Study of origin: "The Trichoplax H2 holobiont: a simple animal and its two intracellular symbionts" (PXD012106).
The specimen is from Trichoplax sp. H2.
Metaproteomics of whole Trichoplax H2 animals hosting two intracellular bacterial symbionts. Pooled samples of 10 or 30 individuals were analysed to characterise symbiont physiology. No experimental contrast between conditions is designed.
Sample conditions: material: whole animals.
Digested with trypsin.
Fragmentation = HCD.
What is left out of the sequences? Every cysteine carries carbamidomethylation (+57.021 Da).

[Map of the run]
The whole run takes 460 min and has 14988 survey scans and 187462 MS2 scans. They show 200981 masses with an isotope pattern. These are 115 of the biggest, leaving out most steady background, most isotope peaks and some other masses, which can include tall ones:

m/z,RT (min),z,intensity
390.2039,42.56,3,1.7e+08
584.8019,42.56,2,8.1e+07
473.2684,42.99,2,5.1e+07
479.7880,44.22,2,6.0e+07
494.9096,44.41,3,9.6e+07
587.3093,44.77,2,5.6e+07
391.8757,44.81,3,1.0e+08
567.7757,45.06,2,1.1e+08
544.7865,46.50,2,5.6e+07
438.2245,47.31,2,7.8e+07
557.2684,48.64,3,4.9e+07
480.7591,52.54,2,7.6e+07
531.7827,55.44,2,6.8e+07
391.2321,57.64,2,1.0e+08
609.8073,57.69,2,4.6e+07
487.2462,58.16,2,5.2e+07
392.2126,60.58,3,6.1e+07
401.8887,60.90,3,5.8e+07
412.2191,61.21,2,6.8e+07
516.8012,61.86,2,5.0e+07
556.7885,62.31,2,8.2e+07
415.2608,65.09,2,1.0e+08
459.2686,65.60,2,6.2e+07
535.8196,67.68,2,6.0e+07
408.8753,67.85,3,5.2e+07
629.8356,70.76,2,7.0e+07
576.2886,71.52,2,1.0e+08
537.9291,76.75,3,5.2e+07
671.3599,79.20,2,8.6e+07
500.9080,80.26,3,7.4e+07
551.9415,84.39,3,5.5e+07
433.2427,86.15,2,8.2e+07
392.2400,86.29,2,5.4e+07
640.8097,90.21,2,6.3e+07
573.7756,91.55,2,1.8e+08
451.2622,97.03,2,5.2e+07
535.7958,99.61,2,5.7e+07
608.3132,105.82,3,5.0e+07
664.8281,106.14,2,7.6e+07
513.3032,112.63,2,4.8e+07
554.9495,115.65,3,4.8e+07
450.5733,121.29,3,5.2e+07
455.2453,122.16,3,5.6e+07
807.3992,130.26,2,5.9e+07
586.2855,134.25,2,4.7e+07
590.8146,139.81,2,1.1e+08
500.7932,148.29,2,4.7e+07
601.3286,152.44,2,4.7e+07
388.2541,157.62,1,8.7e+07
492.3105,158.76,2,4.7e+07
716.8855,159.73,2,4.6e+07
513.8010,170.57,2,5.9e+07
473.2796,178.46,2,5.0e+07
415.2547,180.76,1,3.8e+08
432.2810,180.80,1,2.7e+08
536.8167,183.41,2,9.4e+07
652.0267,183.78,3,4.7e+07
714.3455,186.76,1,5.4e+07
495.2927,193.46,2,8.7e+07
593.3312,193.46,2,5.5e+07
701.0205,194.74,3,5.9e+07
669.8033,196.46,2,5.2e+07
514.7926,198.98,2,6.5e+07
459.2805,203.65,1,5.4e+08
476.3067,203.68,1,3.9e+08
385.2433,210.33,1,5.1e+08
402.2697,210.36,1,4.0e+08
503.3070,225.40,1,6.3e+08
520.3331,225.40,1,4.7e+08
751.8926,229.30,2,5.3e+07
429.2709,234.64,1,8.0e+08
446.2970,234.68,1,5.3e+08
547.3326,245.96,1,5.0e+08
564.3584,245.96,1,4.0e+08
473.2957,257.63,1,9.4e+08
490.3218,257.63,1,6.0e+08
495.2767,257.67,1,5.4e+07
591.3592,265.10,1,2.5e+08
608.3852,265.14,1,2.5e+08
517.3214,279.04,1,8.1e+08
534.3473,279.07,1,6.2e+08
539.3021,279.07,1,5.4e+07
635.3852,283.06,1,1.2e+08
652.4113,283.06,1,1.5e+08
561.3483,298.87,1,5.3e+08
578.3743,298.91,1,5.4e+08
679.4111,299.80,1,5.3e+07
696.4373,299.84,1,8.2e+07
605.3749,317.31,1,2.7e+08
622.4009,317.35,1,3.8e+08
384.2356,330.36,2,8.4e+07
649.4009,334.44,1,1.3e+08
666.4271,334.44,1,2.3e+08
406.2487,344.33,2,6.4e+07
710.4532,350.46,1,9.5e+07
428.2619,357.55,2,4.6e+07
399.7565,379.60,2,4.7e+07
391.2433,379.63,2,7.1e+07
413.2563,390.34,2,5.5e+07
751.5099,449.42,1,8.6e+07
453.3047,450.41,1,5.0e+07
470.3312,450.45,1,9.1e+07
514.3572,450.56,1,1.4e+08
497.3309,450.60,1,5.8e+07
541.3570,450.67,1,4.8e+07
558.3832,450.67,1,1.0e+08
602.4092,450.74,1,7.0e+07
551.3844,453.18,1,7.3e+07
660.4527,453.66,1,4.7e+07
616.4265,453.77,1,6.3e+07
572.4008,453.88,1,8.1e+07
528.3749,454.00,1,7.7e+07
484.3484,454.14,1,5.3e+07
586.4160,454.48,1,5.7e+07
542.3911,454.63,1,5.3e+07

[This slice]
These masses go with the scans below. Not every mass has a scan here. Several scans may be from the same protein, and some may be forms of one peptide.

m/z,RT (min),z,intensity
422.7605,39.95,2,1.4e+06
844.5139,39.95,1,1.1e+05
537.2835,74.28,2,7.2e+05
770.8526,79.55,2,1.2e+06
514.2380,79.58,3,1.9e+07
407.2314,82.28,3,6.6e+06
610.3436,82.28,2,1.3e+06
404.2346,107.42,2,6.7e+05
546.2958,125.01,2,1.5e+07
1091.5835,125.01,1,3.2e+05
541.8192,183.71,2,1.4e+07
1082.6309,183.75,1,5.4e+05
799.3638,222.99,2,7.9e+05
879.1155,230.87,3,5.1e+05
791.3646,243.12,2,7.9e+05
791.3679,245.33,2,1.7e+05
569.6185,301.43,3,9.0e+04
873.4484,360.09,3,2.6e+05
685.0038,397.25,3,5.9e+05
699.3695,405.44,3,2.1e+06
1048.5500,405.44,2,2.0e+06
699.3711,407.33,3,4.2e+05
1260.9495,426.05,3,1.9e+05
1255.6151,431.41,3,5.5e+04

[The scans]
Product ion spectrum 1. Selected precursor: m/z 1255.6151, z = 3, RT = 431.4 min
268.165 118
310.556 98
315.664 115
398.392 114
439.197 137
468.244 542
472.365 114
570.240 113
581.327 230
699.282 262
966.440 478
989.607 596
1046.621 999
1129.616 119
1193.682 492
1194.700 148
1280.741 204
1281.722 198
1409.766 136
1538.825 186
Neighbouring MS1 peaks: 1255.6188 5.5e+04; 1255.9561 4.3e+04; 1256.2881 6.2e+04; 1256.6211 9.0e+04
Fragment matches:
- y4, 468.24
- y5, 581.33
- y9, 989.61
- y10, 1046.62
- y11, 1193.68
- y12, 1280.74
- y13, 1409.77
- y14, 1538.83
- b4, 439.20
- b5, 570.24
- b6, 699.28
- b9, 966.44
- int. PAV, 268.17
Proposed sequence: SGFFMEPAVLTNVADDNYAAIEESFGPVLVISSFK
Conf.: fairly confident, 90%
Other contenders: nothing close

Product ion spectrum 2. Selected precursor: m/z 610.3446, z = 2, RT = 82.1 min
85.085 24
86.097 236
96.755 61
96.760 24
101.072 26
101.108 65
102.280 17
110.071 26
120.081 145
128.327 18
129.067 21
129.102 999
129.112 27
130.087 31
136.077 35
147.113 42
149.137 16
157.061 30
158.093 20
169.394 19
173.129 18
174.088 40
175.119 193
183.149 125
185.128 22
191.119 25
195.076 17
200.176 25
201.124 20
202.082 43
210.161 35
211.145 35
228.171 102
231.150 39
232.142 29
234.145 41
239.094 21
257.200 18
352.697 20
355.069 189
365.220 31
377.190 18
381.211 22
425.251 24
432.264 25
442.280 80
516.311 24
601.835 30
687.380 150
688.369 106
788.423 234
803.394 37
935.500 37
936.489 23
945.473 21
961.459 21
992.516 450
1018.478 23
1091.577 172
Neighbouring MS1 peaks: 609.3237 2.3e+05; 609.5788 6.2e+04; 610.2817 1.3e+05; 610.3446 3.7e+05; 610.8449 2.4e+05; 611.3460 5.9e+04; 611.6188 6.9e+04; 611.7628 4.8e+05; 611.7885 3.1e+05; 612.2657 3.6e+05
Fragment matches:
- y1, 175.12
- y2, 232.14
- y4, 442.28
- y7, 687.38
- y8, 788.42
- y9, 935.50
- y10, 992.52
- y11, 1091.58
- b2, 228.17
- b4, 432.26
- y1-NH3, 158.09
- y4-NH3, 425.25
- b2-H2O, 210.16
- b2-NH3, 211.15
- a1, 101.11
- a2, 200.18
- a3, 257.20
- parent-NH3++, 601.84
- imm L/I, 86.10
- imm F, 120.08
Proposed sequence: KVGFTGSTPIGR
Conf.: confident, 99%
Other contenders: nothing close

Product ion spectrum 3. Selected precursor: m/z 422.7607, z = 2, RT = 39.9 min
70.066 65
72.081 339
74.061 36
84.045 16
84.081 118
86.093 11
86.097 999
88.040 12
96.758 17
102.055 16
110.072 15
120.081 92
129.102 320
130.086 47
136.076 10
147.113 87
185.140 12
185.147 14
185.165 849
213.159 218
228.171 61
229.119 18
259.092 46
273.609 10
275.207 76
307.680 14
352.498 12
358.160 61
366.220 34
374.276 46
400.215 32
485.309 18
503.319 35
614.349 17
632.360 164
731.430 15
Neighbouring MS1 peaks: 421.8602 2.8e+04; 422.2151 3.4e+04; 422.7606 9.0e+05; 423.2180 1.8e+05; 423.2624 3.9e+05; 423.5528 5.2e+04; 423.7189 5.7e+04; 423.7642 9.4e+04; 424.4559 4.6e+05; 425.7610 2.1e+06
Fragment matches:
- y1, 147.11
- y2, 275.21
- y3, 374.28
- y4, 503.32
- y5, 632.36
- y6, 731.43
- y6++, 366.22
- b2, 213.16
- y1-H2O, 129.10
- y1-NH3, 130.09
- y4-H2O, 485.31
- y5-H2O, 614.35
- y5-H2O++, 307.68
- a2, 185.17
- int. VK, 228.17
- int. VE, 229.12
- int. EE, 259.09
- int. VEE, 358.16
- imm V, 72.08
- imm E-H2O, 84.05
- imm K-NH3, 84.08
- imm L/I, 86.10
- imm E, 102.06
Proposed sequence: LVEEVKK
Conf.: fairly confident, 90%
Other contenders: IVEEVKK - doubtful, 10%

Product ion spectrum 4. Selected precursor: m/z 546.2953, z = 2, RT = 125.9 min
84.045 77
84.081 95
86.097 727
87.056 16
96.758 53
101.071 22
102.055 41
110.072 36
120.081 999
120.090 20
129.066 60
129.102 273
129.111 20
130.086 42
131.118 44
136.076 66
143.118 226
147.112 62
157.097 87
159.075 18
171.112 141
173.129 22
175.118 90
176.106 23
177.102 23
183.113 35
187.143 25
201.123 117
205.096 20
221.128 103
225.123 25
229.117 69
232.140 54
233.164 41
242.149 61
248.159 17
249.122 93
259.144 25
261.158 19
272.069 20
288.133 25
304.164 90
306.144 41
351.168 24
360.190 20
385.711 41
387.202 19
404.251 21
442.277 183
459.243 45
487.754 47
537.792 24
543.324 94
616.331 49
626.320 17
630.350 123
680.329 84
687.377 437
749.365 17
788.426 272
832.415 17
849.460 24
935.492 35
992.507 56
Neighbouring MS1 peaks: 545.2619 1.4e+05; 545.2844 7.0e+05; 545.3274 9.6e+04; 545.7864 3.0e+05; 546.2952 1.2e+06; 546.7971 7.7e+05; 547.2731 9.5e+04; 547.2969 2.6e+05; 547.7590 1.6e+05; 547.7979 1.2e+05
Relative to scan 2, the neutral mass is about 128.10 Da lighter. Shared peaks include scan 2's y1, y2, y4, y7, y8, y9 and y10. Moved by the same mass: scan 2's b4 to 304.16 (b3 here).
Fragment matches:
- y1, 175.12
- y2, 232.14
- y4, 442.28
- y5, 543.32
- y6, 630.35
- y7, 687.38
- y8, 788.43
- y9, 935.49
- y10, 992.51
- b2, 157.10
- b3, 304.16
- y8-H2O++, 385.71
- y9-H2O++, 459.24
- y10-H2O++, 487.75
- b4-H2O, 387.20
- a2, 129.10
- int. IG-CO, 143.12
- int. TG, 159.08
- int. IG, 171.11
- int. GF-CO, 177.10
- int. GF, 205.10
- int. FT-CO, 221.13
- int. FT, 249.12
- int. GFT-H2O, 288.13
- int. GFT, 306.14
- imm L/I, 86.10
- imm F, 120.08
Proposed sequence: VGFTGSTPIGR
Conf.: confident, 99%
Other contenders: nothing close

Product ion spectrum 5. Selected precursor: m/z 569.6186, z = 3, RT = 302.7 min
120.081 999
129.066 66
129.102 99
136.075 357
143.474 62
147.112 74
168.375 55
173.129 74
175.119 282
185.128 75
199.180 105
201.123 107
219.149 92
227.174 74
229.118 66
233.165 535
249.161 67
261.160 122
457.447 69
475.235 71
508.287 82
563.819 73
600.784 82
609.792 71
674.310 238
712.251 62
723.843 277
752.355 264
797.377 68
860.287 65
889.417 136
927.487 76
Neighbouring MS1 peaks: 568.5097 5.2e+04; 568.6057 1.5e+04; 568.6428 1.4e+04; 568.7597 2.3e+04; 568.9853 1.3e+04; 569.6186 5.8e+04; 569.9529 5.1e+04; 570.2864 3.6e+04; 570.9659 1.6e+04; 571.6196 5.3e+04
Fragment matches:
- y1, 175.12
- y4, 508.29
- y6, 752.36
- y7, 889.42
- y10++, 609.79
- y11++, 674.31
- y12++, 723.84
- y13++, 797.38
- b2, 261.16
- y10-H2O++, 600.78
- a2, 233.17
- int. SI-CO, 173.13
- int. SI, 201.12
- int. VE, 229.12
- imm F, 120.08
- imm Y, 136.08
Proposed sequence: IFVEESIHDEYVAR
Conf.: confident, 99%
Other contenders: nothing close

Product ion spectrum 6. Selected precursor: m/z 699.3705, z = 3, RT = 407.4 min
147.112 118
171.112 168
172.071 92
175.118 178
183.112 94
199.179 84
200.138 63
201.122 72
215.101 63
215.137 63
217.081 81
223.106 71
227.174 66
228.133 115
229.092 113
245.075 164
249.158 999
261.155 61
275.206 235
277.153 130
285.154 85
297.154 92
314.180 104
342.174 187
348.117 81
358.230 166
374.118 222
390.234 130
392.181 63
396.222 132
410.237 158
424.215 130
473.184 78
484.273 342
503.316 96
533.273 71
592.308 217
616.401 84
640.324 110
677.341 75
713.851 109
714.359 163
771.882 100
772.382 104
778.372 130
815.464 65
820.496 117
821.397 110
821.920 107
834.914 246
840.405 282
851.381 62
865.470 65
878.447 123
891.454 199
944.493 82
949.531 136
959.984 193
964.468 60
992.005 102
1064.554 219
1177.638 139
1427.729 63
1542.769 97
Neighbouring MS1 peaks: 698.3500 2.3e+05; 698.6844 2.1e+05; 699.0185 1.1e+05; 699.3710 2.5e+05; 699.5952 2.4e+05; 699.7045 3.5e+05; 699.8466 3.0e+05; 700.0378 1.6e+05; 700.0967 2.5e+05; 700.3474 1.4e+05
Fragment matches:
- y1, 147.11
- y3, 261.16
- y4, 424.22
- y9, 865.47
- y11++, 533.27
- y19++, 992.01
- b2, 227.17
- y8-NH3++, 396.22
- a2, 199.18
Proposed sequence: LLEYVDQAVAEGATLVYGGK
Conf.: fairly confident, 90%
Other contenders: nothing close

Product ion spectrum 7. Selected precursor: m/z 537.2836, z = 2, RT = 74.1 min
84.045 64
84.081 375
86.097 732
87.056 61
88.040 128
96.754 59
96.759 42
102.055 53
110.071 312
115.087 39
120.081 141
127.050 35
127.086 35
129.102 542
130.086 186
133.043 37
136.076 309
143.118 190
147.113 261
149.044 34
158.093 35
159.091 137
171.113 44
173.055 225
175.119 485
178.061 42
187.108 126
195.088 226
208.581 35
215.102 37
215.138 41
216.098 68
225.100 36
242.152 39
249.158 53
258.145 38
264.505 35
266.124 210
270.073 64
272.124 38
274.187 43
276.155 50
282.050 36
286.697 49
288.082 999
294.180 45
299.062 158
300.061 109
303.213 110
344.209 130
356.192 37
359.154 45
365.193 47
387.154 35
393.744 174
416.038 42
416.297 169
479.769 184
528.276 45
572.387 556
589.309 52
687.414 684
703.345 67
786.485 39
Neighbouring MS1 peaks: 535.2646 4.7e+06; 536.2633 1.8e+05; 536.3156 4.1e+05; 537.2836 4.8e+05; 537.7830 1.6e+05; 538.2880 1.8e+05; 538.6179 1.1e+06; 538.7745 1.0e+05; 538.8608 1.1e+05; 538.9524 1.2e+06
Fragment matches:
- y1, 175.12
- y2, 303.21
- y3, 416.30
- y5, 572.39
- y5++, 286.70
- y6, 687.41
- y6++, 344.21
- y7, 786.49
- y7++, 393.74
- y9++, 479.77
- b2, 173.06
- b3, 288.08
- b4, 387.15
- y1-NH3, 158.09
- b3-H2O, 270.07
- a1, 88.04
- a4, 359.15
- parent-H2O++, 528.28
- int. DV-CO, 187.11
- int. DV, 215.10
- int. GDV, 272.12
- imm K-NH3, 84.08
- imm L/I, 86.10
Proposed sequence: DGDVDGVLKR
Conf.: confident, 99%
Other contenders: nothing close

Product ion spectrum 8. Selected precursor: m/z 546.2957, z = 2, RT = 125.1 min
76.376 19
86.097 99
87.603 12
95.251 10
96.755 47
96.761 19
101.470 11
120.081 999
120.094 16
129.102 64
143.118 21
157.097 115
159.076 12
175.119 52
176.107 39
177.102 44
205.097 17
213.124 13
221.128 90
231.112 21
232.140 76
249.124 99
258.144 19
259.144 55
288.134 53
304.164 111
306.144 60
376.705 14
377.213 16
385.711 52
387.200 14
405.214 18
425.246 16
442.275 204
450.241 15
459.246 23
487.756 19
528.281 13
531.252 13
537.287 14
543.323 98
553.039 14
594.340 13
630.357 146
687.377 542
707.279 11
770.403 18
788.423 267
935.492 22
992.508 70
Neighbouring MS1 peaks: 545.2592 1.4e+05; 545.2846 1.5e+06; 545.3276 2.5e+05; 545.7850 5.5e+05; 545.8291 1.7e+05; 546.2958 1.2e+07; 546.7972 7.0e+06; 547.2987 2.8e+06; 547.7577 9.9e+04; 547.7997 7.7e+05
The same precursor as scan 4. The peaks in common include scan 4's y2, y4, y5, y6, y7, y8, y9 and y10.
Fragment matches:
- y1, 175.12
- y2, 232.14
- y4, 442.28
- y5, 543.32
- y6, 630.36
- y7, 687.38
- y8, 788.42
- y9, 935.49
- y10, 992.51
- b2, 157.10
- b3, 304.16
- b4, 405.21
- y4-NH3, 425.25
- y8-H2O++, 385.71
- y9-H2O++, 459.25
- y10-H2O++, 487.76
- b4-H2O, 387.20
- b6-H2O, 531.25
- a2, 129.10
- parent-H2O++, 537.29
- int. TG, 159.08
- int. GF-CO, 177.10
- int. GF, 205.10
- int. FT-CO, 221.13
- int. FT-H2O, 231.11
- int. FT, 249.12
- int. GFT-H2O, 288.13
- int. GFT, 306.14
- imm L/I, 86.10
- imm F, 120.08
Proposed sequence: VGFTGSTPIGR
Conf.: confident, 99%
Other contenders: nothing close

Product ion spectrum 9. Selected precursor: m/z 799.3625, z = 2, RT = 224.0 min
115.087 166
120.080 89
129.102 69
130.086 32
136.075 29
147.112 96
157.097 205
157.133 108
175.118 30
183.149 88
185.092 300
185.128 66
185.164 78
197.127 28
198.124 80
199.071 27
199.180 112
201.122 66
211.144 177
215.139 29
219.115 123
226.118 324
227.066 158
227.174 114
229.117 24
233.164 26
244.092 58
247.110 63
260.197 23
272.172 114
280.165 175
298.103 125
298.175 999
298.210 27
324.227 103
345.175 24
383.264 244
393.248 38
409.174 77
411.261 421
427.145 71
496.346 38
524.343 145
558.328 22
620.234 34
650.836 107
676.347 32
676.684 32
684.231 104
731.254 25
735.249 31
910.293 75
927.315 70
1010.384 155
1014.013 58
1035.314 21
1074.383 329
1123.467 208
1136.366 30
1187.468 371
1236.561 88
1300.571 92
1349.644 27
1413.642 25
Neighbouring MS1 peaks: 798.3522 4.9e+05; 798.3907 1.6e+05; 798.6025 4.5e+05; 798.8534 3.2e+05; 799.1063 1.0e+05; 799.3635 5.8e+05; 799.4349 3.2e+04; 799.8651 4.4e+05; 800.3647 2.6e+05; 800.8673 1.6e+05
Fragment matches:
- y1, 147.11
- y3, 409.17
- y5, 684.23
- y7, 927.32
- y8, 1074.38
- y9, 1187.47
- y11, 1413.64
- b2, 185.09
- b3, 298.18
- b4, 411.26
- b5, 524.34
- y1-H2O, 129.10
- y1-NH3, 130.09
- y3-CH4SO, 345.18
- y5-CH4SO, 620.23
- y7-NH3, 910.29
- y8-CH4SO, 1010.38
- y9-CH4SO, 1123.47
- y10-CH4SO, 1236.56
- y11-CH4SO, 1349.64
- b3-H2O, 280.17
- b4-H2O, 393.25
- a2, 157.10
- a4, 383.26
- a5, 496.35
- int. PL-CO, 183.15
- int. LI-CO, 199.18
- int. PL, 211.14
- int. LI, 227.17
- int. QD, 244.09
- int. PLI, 324.23
- imm F, 120.08
Proposed sequence: SPLIIFQDCDM[Oxidation]DK
Conf.: confident, 99%
Other contenders: nothing close

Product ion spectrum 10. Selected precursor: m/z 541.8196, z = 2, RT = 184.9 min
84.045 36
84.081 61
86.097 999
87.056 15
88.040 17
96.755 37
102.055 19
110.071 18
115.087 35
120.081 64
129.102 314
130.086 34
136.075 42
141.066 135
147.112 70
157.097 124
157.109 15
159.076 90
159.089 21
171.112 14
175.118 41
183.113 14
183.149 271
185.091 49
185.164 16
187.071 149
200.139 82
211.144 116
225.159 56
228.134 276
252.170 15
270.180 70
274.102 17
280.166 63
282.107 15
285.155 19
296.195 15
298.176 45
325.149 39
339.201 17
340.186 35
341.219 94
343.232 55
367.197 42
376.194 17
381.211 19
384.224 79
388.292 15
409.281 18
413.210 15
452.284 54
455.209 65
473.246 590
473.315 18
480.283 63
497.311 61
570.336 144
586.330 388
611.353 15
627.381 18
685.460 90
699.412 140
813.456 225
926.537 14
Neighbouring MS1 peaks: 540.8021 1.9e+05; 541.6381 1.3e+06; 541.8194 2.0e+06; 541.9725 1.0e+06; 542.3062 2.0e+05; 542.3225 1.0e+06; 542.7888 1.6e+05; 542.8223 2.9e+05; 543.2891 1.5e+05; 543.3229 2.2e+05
Fragment matches:
- y1, 175.12
- y4, 376.19
- y5, 473.25
- y6, 586.33
- y7, 699.41
- y8, 813.46
- y9, 926.54
- b2, 157.10
- b3, 270.18
- b4, 384.22
- b5, 497.31
- y1-H2O, 157.11
- y6-NH3++, 285.16
- b3-H2O, 252.17
- b4-NH3, 367.20
- b5-NH3, 480.28
- a2, 129.10
- int. LP-CO, 183.15
- int. IN-CO, 200.14
- int. LP, 211.14
- int. IN, 228.13
- int. INI, 341.22
- imm L/I, 86.10
- imm N, 87.06
Proposed sequence: GVINILPGSGR
Conf.: confident, 99%
Other contenders: nothing close

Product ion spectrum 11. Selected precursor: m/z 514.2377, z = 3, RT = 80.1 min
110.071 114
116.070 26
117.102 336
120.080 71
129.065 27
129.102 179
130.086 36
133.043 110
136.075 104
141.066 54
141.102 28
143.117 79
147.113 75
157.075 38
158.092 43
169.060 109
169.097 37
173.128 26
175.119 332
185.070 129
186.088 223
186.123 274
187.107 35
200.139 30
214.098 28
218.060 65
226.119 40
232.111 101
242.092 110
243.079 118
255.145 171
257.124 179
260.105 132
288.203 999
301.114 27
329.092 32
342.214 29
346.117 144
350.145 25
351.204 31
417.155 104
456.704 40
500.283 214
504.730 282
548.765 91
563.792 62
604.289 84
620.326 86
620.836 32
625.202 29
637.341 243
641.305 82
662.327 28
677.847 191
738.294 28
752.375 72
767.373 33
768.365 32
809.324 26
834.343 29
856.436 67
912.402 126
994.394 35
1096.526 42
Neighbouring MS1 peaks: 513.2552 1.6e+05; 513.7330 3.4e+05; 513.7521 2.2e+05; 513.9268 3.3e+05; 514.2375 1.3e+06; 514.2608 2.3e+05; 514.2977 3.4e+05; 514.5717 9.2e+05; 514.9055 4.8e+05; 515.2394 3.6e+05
Fragment matches:
- y1, 175.12
- y2, 288.20
- y4, 500.28
- y5, 637.34
- y6, 752.38
- y7, 912.40
- y7++, 456.70
- y9, 1096.53
- y9++, 548.77
- y11++, 641.31
- b2, 260.11
- y1-NH3, 158.09
- y8-NH3++, 504.73
- y10-NH3++, 604.29
- b2-H2O, 242.09
- a2, 232.11
- int. GQ, 186.09
- int. CG, 218.06
- int. GQA, 257.12
- int. CGQ, 346.12
- int. DHP, 350.15
- int. CGQA, 417.16
- imm H, 110.07
- imm C(cam), 133.04
Proposed sequence: VCGQAICDHPDIR
Conf.: confident, 99%
Other contenders: nothing close

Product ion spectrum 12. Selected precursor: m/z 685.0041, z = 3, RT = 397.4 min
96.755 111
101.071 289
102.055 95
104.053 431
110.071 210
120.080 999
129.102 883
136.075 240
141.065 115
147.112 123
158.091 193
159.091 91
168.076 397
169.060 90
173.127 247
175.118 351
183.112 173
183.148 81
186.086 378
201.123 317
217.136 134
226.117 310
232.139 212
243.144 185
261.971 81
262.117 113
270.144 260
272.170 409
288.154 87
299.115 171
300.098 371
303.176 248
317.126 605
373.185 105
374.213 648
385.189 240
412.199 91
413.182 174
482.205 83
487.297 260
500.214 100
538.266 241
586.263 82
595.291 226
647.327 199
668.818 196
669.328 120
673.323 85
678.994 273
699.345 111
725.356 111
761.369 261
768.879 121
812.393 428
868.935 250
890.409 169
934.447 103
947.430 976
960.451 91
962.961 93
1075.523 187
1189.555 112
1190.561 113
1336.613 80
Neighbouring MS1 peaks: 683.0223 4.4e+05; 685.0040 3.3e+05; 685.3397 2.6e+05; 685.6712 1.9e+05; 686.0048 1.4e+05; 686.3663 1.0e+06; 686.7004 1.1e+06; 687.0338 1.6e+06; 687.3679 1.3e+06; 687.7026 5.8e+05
Fragment matches:
- y1, 175.12
- y2, 232.14
- y3, 303.18
- y4, 374.21
- y5, 487.30
- y6, 647.33
- y7, 761.37
- y8, 890.41
- y9, 947.43
- y10, 1075.52
- y10++, 538.27
- y11, 1189.56
- y11++, 595.29
- y12++, 668.82
- y13++, 725.36
- y14++, 768.88
- y15++, 812.39
- y16++, 868.94
- y17++, 934.45
- y18++, 962.96
- b2, 186.09
- b3, 317.13
- b2-H2O, 168.08
- b2-NH3, 169.06
- b3-H2O, 299.12
- b3-NH3, 300.10
- b4-H2O, 412.20
- b4-NH3, 413.18
- b5-NH3, 500.21
- b6-H2O, 586.26
- b7-H2O, 699.35
- b9-H2O, 960.45
- a1, 101.07
- a2, 158.09
- parent-H2O+++, 678.99
- int. LS-CO, 173.13
- int. LS-H2O, 183.11
- int. LS, 201.12
- int. NK, 243.14
- int. FN, 262.12
- int. LSS-H2O, 270.14
- int. LSS, 288.15
- imm E, 102.06
- imm M, 104.05
- imm F, 120.08
- y11 isotope, 1190.56
Proposed sequence: QGMLSSLFNKGENCIAAGR
Conf.: confident, 99%
Other contenders: nothing close

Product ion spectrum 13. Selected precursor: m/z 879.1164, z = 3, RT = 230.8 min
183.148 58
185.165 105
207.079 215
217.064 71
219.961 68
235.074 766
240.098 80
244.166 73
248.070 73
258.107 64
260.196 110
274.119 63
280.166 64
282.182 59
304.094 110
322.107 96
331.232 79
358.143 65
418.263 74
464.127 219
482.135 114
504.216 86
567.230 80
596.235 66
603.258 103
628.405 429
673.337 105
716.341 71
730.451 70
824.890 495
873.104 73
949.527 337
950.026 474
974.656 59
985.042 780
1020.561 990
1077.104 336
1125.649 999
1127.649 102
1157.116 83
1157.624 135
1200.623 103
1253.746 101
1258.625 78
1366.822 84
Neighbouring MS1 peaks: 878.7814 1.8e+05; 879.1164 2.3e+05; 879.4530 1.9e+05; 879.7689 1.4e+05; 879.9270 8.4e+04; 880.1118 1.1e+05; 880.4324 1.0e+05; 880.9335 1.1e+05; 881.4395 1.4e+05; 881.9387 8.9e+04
Fragment matches:
- y2, 260.20
- y3, 331.23
- y4, 418.26
- y6, 628.41
- y11, 1125.65
- y12, 1253.75
- y13, 1366.82
- y18++, 949.53
- y19++, 985.04
- y20++, 1020.56
- y21++, 1077.10
- y22++, 1157.12
- y23++, 1200.62
- b2, 235.07
- b3, 322.11
- b4, 482.14
- b2-H2O, 217.06
- b3-CH4SO, 258.11
- b3-H2O, 304.09
- b4-H2O, 464.13
- a2, 207.08
- parent-NH3+++, 873.10
- int. SC, 248.07
- int. CL, 274.12
- y18++ isotope, 950.03
- y22++ isotope, 1157.62
Proposed sequence: M[Oxidation]SSCLAAGNTCVLKPAEVTPLSALK via the M+1 peak
Conf.: confident, 99%
Other contenders: nothing close

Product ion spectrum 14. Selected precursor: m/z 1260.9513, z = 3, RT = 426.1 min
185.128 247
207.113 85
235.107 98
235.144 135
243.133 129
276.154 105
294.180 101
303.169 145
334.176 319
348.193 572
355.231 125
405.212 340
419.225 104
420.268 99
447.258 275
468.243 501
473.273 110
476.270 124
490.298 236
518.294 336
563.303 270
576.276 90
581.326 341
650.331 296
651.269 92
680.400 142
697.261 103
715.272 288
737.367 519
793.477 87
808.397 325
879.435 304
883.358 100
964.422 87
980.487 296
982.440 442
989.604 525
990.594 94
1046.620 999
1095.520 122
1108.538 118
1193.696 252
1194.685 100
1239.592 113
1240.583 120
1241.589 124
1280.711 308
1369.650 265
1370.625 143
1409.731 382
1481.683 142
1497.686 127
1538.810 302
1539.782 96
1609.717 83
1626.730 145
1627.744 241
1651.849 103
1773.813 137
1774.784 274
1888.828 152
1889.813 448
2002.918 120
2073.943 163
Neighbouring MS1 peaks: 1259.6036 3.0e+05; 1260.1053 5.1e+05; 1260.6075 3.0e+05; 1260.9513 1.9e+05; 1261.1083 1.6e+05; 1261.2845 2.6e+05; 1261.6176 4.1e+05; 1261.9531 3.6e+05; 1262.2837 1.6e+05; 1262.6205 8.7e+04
Relative to scan 1, this peptide measures about 16.01 Da heavier. The peaks in common include that scan's y4, y5, y9, y10, y11 and y14. Shifted by that mass: that scan's b9 to 982.44.
Fragment matches:
- y2, 294.18
- y4, 468.24
- y5, 581.33
- y6, 680.40
- y7, 793.48
- y9, 989.60
- y10, 1046.62
- y11, 1193.70
- y12, 1280.71
- y14, 1538.81
- b6, 715.27
- b8, 883.36
- b9, 982.44
- b10, 1095.52
- b6-H2O, 697.26
- b9-H2O, 964.42
- int. YAAI, 419.23
Proposed sequence: SGFFM[Oxidation]EPAVLTNVADDNYAAIEESFGPVLVISSFK
Conf.: fairly confident, 90%
Other contenders: nothing close
Further peaks fit a co-eluting peptide: LAYVALDFEQEMQTAASSSSLEK (2+, m/z 1259.60): b2 185.13, y2 276.15, b3 348.19, b4 447.26, y4 476.27, b5 518.29, y5 563.30, y6 650.33, y7 737.37, y8 808.40, y9 879.44, y10 980.49, y11 1108.54

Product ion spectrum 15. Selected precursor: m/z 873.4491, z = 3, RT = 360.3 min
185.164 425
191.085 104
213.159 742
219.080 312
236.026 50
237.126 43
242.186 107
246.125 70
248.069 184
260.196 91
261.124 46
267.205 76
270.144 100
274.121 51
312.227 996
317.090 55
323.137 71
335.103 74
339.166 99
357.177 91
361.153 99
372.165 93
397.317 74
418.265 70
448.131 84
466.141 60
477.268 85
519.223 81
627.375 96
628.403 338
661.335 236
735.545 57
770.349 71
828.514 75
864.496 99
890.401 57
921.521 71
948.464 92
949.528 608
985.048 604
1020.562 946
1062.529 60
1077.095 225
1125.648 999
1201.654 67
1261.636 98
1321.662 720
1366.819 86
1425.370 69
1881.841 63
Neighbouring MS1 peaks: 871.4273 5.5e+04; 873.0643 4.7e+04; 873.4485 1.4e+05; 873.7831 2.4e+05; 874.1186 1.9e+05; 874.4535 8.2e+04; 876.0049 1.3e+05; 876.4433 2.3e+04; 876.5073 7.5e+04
Fragment matches:
- y2, 260.20
- y4, 418.27
- y6, 628.40
- y8, 828.51
- y11, 1125.65
- y12++, 627.38
- y13, 1366.82
- y18++, 949.53
- y19++, 985.05
- y20++, 1020.56
- y21++, 1077.10
- b2, 219.08
- b4, 466.14
- y2-H2O, 242.19
- b4-H2O, 448.13
- a2, 191.09
- int. VL-CO, 185.16
- int. VL, 213.16
- int. CL-CO, 246.13
- int. SC, 248.07
- int. CL, 274.12
- int. SSC-H2O, 317.09
- int. SSC, 335.10
- int. SCL, 361.15
Proposed sequence: MSSCLAAGNTCVLKPAEVTPLSALK
Conf.: confident, 99%
Other contenders: nothing close

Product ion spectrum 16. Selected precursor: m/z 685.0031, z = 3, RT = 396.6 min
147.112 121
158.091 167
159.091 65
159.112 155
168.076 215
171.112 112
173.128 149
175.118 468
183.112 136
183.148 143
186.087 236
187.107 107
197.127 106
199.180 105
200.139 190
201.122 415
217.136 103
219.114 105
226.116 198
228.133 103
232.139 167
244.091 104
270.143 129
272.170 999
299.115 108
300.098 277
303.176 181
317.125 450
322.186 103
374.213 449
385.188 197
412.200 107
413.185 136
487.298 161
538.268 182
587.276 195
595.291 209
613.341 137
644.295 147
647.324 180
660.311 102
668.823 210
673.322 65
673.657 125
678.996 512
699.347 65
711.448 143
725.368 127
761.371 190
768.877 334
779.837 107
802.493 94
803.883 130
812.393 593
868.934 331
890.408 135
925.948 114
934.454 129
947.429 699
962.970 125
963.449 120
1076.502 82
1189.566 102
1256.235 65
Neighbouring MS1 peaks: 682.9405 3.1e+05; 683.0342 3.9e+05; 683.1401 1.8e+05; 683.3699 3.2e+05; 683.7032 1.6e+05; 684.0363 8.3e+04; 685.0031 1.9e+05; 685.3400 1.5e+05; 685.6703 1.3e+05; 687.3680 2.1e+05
The same precursor as scan 12. Shared peaks include scan 12's y11++, y12++, y13++, y14++, y15++, y16++, y17++ and y18++.
Fragment matches:
- y1, 175.12
- y2, 232.14
- y3, 303.18
- y4, 374.21
- y5, 487.30
- y6, 647.32
- y7, 761.37
- y8, 890.41
- y9, 947.43
- y10++, 538.27
- y11, 1189.57
- y11++, 595.29
- y12++, 668.82
- y13++, 725.37
- y14++, 768.88
- y15++, 812.39
- y16++, 868.93
- y17++, 934.45
- y18++, 962.97
- b2, 186.09
- b3, 317.13
- y12-NH3++, 660.31
- y15-NH3++, 803.88
- y17-NH3++, 925.95
- b2-H2O, 168.08
- b3-H2O, 299.12
- b3-NH3, 300.10
- b4-H2O, 412.20
- b4-NH3, 413.19
- b7-H2O, 699.35
- a2, 158.09
- parent-H2O+++, 679.00
- int. LS-CO, 173.13
- int. LS-H2O, 183.11
- int. LS, 201.12
- int. EN, 244.09
Proposed sequence: QGMLSSLFNKGENCIAAGR
Conf.: confident, 99%
Other contenders: nothing close

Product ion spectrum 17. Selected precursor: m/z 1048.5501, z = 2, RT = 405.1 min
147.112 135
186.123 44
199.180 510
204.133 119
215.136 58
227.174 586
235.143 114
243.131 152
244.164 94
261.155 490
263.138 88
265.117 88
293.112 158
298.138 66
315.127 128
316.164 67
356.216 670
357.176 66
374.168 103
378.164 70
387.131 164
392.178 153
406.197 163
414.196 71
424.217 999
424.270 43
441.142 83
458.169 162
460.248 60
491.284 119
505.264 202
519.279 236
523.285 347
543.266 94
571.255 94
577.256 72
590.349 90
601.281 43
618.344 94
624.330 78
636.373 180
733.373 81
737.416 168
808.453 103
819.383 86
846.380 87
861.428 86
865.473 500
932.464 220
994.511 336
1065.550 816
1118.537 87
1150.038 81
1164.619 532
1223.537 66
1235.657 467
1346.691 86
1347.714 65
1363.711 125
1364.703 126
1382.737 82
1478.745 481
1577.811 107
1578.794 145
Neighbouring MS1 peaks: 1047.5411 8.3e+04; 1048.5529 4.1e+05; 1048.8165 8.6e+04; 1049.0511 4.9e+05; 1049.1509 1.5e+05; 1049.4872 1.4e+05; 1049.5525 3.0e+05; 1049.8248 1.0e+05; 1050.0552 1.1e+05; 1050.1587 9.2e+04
The same neutral mass as scan 6, in a different charge state, but 2 min earlier. Recurring here: that scan's b2, y1, y3, y4 and y9.
Fragment matches:
- y1, 147.11
- y2, 204.13
- y3, 261.16
- y4, 424.22
- y5, 523.29
- y6, 636.37
- y7, 737.42
- y8, 808.45
- y9, 865.47
- y10, 994.51
- y11, 1065.55
- y12, 1164.62
- y13, 1235.66
- y14, 1363.71
- y15, 1478.75
- y16, 1577.81
- b2, 227.17
- b3, 356.22
- b4, 519.28
- b5, 618.34
- b6, 733.37
- b7, 861.43
- b8, 932.46
- y2-H2O, 186.12
- y14-NH3, 1346.69
- a2, 199.18
- a4, 491.28
- a5, 590.35
- int. TL, 215.14
- int. YV-CO, 235.14
- int. LE, 243.13
- int. YV, 263.14
- int. EY-CO, 265.12
- int. EY, 293.11
- int. DQA, 315.13
- int. VAEG, 357.18
- int. EYV-H2O, 374.17
- int. YVD, 378.16
- int. EYV, 392.18
- int. LEY, 406.20
- int. VDQA, 414.20
- int. LEYV, 505.26
- y14 isotope, 1364.70
Proposed sequence: LLEYVDQAVAEGATLVYGGK
Conf.: confident, 99%
Other contenders: nothing close

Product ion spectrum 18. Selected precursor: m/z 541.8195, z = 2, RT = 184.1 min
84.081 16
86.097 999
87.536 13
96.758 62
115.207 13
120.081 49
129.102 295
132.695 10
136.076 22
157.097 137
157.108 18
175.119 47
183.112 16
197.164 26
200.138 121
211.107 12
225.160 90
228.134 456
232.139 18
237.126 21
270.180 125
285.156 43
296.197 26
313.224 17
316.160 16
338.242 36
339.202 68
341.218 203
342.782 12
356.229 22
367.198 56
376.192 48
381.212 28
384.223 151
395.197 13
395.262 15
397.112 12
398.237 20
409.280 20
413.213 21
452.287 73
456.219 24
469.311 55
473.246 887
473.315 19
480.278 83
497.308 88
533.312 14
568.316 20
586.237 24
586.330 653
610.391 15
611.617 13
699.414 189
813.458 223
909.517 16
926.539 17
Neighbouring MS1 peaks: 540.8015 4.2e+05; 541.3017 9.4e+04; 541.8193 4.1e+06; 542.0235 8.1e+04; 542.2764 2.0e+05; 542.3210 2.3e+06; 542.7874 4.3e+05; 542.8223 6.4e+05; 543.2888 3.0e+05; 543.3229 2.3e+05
The same precursor as scan 10. Recurring here: scan 10's b5, y1, y4, y5, y6, y7, y8 and y9.
Fragment matches:
- y1, 175.12
- y2, 232.14
- y4, 376.19
- y5, 473.25
- y5++, 237.13
- y6, 586.33
- y7, 699.41
- y8, 813.46
- y9, 926.54
- b2, 157.10
- b3, 270.18
- b4, 384.22
- b5, 497.31
- b6, 610.39
- y1-H2O, 157.11
- y5-NH3, 456.22
- y6-H2O, 568.32
- y6-NH3++, 285.16
- y9-NH3, 909.52
- b4-NH3, 367.20
- b5-NH3, 480.28
- a2, 129.10
- a4, 356.23
- a5, 469.31
- int. IN-CO, 200.14
- int. IN, 228.13
- int. INI, 341.22
- imm L/I, 86.10
Proposed sequence: GVINILPGSGR
Conf.: confident, 99%
Other contenders: nothing close

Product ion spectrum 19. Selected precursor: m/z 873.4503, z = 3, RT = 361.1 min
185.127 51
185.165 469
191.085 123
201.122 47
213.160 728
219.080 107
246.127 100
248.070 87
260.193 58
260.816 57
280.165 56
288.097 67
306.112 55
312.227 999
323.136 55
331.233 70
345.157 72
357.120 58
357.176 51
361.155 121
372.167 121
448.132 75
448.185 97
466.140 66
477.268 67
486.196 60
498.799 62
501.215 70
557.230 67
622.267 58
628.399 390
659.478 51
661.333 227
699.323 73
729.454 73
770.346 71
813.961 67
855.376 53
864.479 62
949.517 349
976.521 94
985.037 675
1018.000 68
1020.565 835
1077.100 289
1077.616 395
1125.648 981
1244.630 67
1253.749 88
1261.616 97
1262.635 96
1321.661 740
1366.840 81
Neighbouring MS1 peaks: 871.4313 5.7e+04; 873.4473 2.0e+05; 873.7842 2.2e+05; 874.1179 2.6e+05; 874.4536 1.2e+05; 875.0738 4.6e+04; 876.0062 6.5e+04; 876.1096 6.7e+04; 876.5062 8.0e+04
The same precursor as scan 15. Shared peaks include scan 15's y2, y6, y11, y13, y18++, y19++, y20++ and y21++.
Fragment matches:
- y2, 260.19
- y3, 331.23
- y6, 628.40
- y7, 729.45
- y11, 1125.65
- y12, 1253.75
- y13, 1366.84
- y18++, 949.52
- y19++, 985.04
- y20++, 1020.57
- y21++, 1077.10
- b2, 219.08
- b3, 306.11
- b4, 466.14
- y4-NH3++, 201.12
- y19-NH3++, 976.52
- b3-H2O, 288.10
- b4-H2O, 448.13
- a2, 191.09
- int. LA, 185.13
- int. VL-CO, 185.17
- int. VL, 213.16
- int. SC, 248.07
- int. CLA, 345.16
- int. SCL, 361.16
- int. SSCL, 448.19
Proposed sequence: MSSCLAAGNTCVLKPAEVTPLSALK
Conf.: confident, 99%
Other contenders: nothing close

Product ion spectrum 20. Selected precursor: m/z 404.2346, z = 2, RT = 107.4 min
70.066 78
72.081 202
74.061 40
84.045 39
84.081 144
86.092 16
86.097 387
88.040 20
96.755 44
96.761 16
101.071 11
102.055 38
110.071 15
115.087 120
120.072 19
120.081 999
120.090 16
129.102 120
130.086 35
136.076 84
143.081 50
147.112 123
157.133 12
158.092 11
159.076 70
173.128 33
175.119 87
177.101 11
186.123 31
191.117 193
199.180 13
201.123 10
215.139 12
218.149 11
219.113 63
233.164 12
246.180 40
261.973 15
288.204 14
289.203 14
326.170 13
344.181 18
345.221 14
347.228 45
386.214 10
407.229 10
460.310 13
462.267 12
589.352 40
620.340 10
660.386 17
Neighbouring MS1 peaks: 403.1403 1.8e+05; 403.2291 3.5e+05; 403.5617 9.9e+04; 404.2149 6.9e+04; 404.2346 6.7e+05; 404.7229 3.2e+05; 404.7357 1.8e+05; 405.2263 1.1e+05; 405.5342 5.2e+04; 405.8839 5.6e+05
Fragment matches:
- y1, 147.11
- y2, 246.18
- y3, 347.23
- y4, 460.31
- y5, 589.35
- y6, 660.39
- b2, 219.11
- y1-H2O, 129.10
- y1-NH3, 130.09
- a2, 191.12
- int. TV-CO, 173.13
- int. TV, 201.12
- int. LT, 215.14
- int. ELT-H2O, 326.17
- int. ELT, 344.18
- imm V, 72.08
- imm T, 74.06
- imm E-H2O, 84.05
- imm K-NH3, 84.08
- imm L/I, 86.10
- imm E, 102.06
- imm F, 120.08
Proposed sequence: FAELTVK
Conf.: confident, 99%
Other contenders: nothing close

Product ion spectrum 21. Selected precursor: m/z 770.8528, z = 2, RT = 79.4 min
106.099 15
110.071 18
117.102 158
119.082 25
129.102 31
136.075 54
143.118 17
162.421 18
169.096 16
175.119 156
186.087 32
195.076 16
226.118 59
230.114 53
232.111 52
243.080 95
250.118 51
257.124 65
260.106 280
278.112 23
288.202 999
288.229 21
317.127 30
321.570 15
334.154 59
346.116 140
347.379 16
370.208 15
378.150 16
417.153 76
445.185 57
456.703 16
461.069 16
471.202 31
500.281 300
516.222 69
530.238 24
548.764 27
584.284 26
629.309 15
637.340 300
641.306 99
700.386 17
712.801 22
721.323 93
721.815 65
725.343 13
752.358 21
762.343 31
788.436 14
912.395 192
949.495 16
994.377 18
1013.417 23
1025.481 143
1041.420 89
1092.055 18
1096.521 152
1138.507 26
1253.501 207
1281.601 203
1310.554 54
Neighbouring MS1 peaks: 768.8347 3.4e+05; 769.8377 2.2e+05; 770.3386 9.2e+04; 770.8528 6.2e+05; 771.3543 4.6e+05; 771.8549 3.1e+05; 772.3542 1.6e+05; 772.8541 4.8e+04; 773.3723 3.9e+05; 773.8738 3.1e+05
Same neutral mass as scan 11, at another charge. The peaks in common include scan 11's y2, y4, y5, y7, y7++, y9, y9++ and y11++.
Fragment matches:
- y1, 175.12
- y2, 288.20
- y4, 500.28
- y5, 637.34
- y7, 912.40
- y7++, 456.70
- y8, 1025.48
- y9, 1096.52
- y9++, 548.76
- y11, 1281.60
- y11++, 641.31
- y12++, 721.32
- b2, 260.11
- b3, 317.13
- b4, 445.19
- b5, 516.22
- b6, 629.31
- b9, 1041.42
- b11, 1253.50
- y12-NH3++, 712.80
- a2, 232.11
- parent-NH3++, 762.34
- int. GQ, 186.09
- int. GQA, 257.12
- int. CGQ, 346.12
- int. GQAI, 370.21
- int. CGQA, 417.15
- imm H, 110.07
Proposed sequence: VCGQAICDHPDIR
Conf.: confident, 99%
Other contenders: nothing close

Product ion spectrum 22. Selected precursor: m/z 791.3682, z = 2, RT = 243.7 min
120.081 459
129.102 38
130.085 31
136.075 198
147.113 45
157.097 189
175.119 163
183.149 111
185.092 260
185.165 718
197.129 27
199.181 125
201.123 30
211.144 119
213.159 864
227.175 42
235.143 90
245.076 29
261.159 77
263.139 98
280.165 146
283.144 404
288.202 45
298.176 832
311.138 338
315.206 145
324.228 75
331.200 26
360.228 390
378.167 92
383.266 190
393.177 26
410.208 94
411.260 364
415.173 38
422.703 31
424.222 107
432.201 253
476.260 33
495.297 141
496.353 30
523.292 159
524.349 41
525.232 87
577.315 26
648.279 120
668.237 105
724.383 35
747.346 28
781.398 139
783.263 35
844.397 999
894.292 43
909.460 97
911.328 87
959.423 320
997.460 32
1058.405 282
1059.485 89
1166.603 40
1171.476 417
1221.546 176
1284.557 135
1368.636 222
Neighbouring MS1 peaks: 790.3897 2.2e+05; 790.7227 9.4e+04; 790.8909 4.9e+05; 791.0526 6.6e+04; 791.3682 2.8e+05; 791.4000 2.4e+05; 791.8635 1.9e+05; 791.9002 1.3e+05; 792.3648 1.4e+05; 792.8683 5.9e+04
Compared with scan 9, this peptide measures about 15.99 Da lighter. Recurring here: that scan's b2, b3, b4, b5 and y1. Shifted by that mass: that scan's y3 to 393.18, y5 to 668.24, y7 to 911.33, y9 to 1171.48.
Fragment matches:
- y1, 147.11
- y3, 393.18
- y5, 668.24
- y6, 783.26
- y7, 911.33
- y9, 1171.48
- y10, 1284.56
- b2, 185.09
- b3, 298.18
- b4, 411.26
- b5, 524.35
- y1-H2O, 129.10
- y1-NH3, 130.09
- y7-NH3, 894.29
- b3-H2O, 280.17
- a2, 157.10
- a4, 383.27
- int. PLI, 324.23
- imm F, 120.08
Proposed sequence: SPLIIFQDCDMDK
Conf.: confident, 99%
Other contenders: nothing close

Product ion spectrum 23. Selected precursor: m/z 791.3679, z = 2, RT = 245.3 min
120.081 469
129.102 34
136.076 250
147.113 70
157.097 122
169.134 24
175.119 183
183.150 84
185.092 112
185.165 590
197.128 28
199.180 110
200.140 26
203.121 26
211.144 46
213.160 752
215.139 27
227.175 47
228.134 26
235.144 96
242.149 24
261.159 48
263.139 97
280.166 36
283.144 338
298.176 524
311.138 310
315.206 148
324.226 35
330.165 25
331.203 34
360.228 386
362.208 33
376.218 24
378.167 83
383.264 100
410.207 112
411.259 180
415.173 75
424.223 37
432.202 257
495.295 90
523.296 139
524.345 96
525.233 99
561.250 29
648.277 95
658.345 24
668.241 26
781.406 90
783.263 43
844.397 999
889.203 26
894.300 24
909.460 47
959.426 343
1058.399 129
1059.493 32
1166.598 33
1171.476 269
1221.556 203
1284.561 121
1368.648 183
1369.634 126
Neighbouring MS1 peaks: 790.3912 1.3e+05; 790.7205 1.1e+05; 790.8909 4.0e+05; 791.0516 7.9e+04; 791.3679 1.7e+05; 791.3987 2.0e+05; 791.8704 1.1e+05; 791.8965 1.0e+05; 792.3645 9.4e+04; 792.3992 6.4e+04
The same precursor as scan 22, but 2 min later. Recurring here: that scan's b3, b4, b5, y1, y5, y6, y9 and y10.
Fragment matches:
- y1, 147.11
- y5, 668.24
- y6, 783.26
- y8, 1058.40
- y9, 1171.48
- y10, 1284.56
- b2, 185.09
- b3, 298.18
- b4, 411.26
- b5, 524.35
- y1-H2O, 129.10
- y7-NH3, 894.30
- b3-H2O, 280.17
- a2, 157.10
- a4, 383.26
- int. PLI, 324.23
- imm F, 120.08
Proposed sequence: SPLIIFQDCDMDK
Conf.: confident, 99%
Other contenders: nothing close

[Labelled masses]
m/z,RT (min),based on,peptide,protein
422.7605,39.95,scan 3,LVEEVKK,10-formyltetrahydrofolate dehydrogenase (B3RUH8)
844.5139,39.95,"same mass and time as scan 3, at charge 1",LVEEVKK,10-formyltetrahydrofolate dehydrogenase (B3RUH8)
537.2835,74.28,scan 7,DGDVDGVLKR,10-formyltetrahydrofolate dehydrogenase (B3RUH8)
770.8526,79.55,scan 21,VCGQAICDHPDIR,10-formyltetrahydrofolate dehydrogenase (B3RUH8)
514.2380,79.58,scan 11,VCGQAICDHPDIR,10-formyltetrahydrofolate dehydrogenase (B3RUH8)
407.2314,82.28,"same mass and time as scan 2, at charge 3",KVGFTGSTPIGR,10-formyltetrahydrofolate dehydrogenase (B3RUH8)
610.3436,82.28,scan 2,KVGFTGSTPIGR,10-formyltetrahydrofolate dehydrogenase (B3RUH8)
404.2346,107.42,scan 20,FAELTVK,10-formyltetrahydrofolate dehydrogenase (B3RUH8)
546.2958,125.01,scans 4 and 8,VGFTGSTPIGR,10-formyltetrahydrofolate dehydrogenase (B3RUH8)
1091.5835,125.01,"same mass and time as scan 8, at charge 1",VGFTGSTPIGR,10-formyltetrahydrofolate dehydrogenase (B3RUH8)
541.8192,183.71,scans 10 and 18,GVINILPGSGR,10-formyltetrahydrofolate dehydrogenase (B3RUH8)
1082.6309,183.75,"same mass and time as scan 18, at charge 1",GVINILPGSGR,10-formyltetrahydrofolate dehydrogenase (B3RUH8)
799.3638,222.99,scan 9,SPLIIFQDCDM[Oxidation]DK,10-formyltetrahydrofolate dehydrogenase (B3RUH8)
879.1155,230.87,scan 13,M[Oxidation]SSCLAAGNTCVLKPAEVTPLSALK via the M+1 peak,10-formyltetrahydrofolate dehydrogenase (B3RUH8)
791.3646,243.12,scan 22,SPLIIFQDCDMDK,10-formyltetrahydrofolate dehydrogenase (B3RUH8)
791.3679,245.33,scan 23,SPLIIFQDCDMDK,10-formyltetrahydrofolate dehydrogenase (B3RUH8)
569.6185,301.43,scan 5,IFVEESIHDEYVAR,10-formyltetrahydrofolate dehydrogenase (B3RUH8)
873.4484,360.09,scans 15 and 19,MSSCLAAGNTCVLKPAEVTPLSALK,10-formyltetrahydrofolate dehydrogenase (B3RUH8)
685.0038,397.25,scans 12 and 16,QGMLSSLFNKGENCIAAGR,10-formyltetrahydrofolate dehydrogenase (B3RUH8)
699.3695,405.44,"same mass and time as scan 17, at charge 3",LLEYVDQAVAEGATLVYGGK,10-formyltetrahydrofolate dehydrogenase (B3RUH8)
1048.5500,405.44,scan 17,LLEYVDQAVAEGATLVYGGK,10-formyltetrahydrofolate dehydrogenase (B3RUH8)
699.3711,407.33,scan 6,LLEYVDQAVAEGATLVYGGK,10-formyltetrahydrofolate dehydrogenase (B3RUH8)
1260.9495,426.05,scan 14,SGFFM[Oxidation]EPAVLTNVADDNYAAIEESFGPVLVISSFK,10-formyltetrahydrofolate dehydrogenase (B3RUH8)
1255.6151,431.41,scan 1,SGFFMEPAVLTNVADDNYAAIEESFGPVLVISSFK,10-formyltetrahydrofolate dehydrogenase (B3RUH8)

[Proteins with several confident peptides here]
- Scans 1, 2, 3, 4, 5, 6, 7, 8, 9, 10, 11, 12, 13, 14, 15, 16, 17, 18, 19, 20, 21, 22 and 23: 13 peptides of 10-formyltetrahydrofolate dehydrogenase (TRIADDRAFT_37496, B3RUH8, Trichoplax adhaerens). These scans cover residues 602-633, 639-674, 696-708, 712-751, 776-795 and 800-844 of its 921 residues.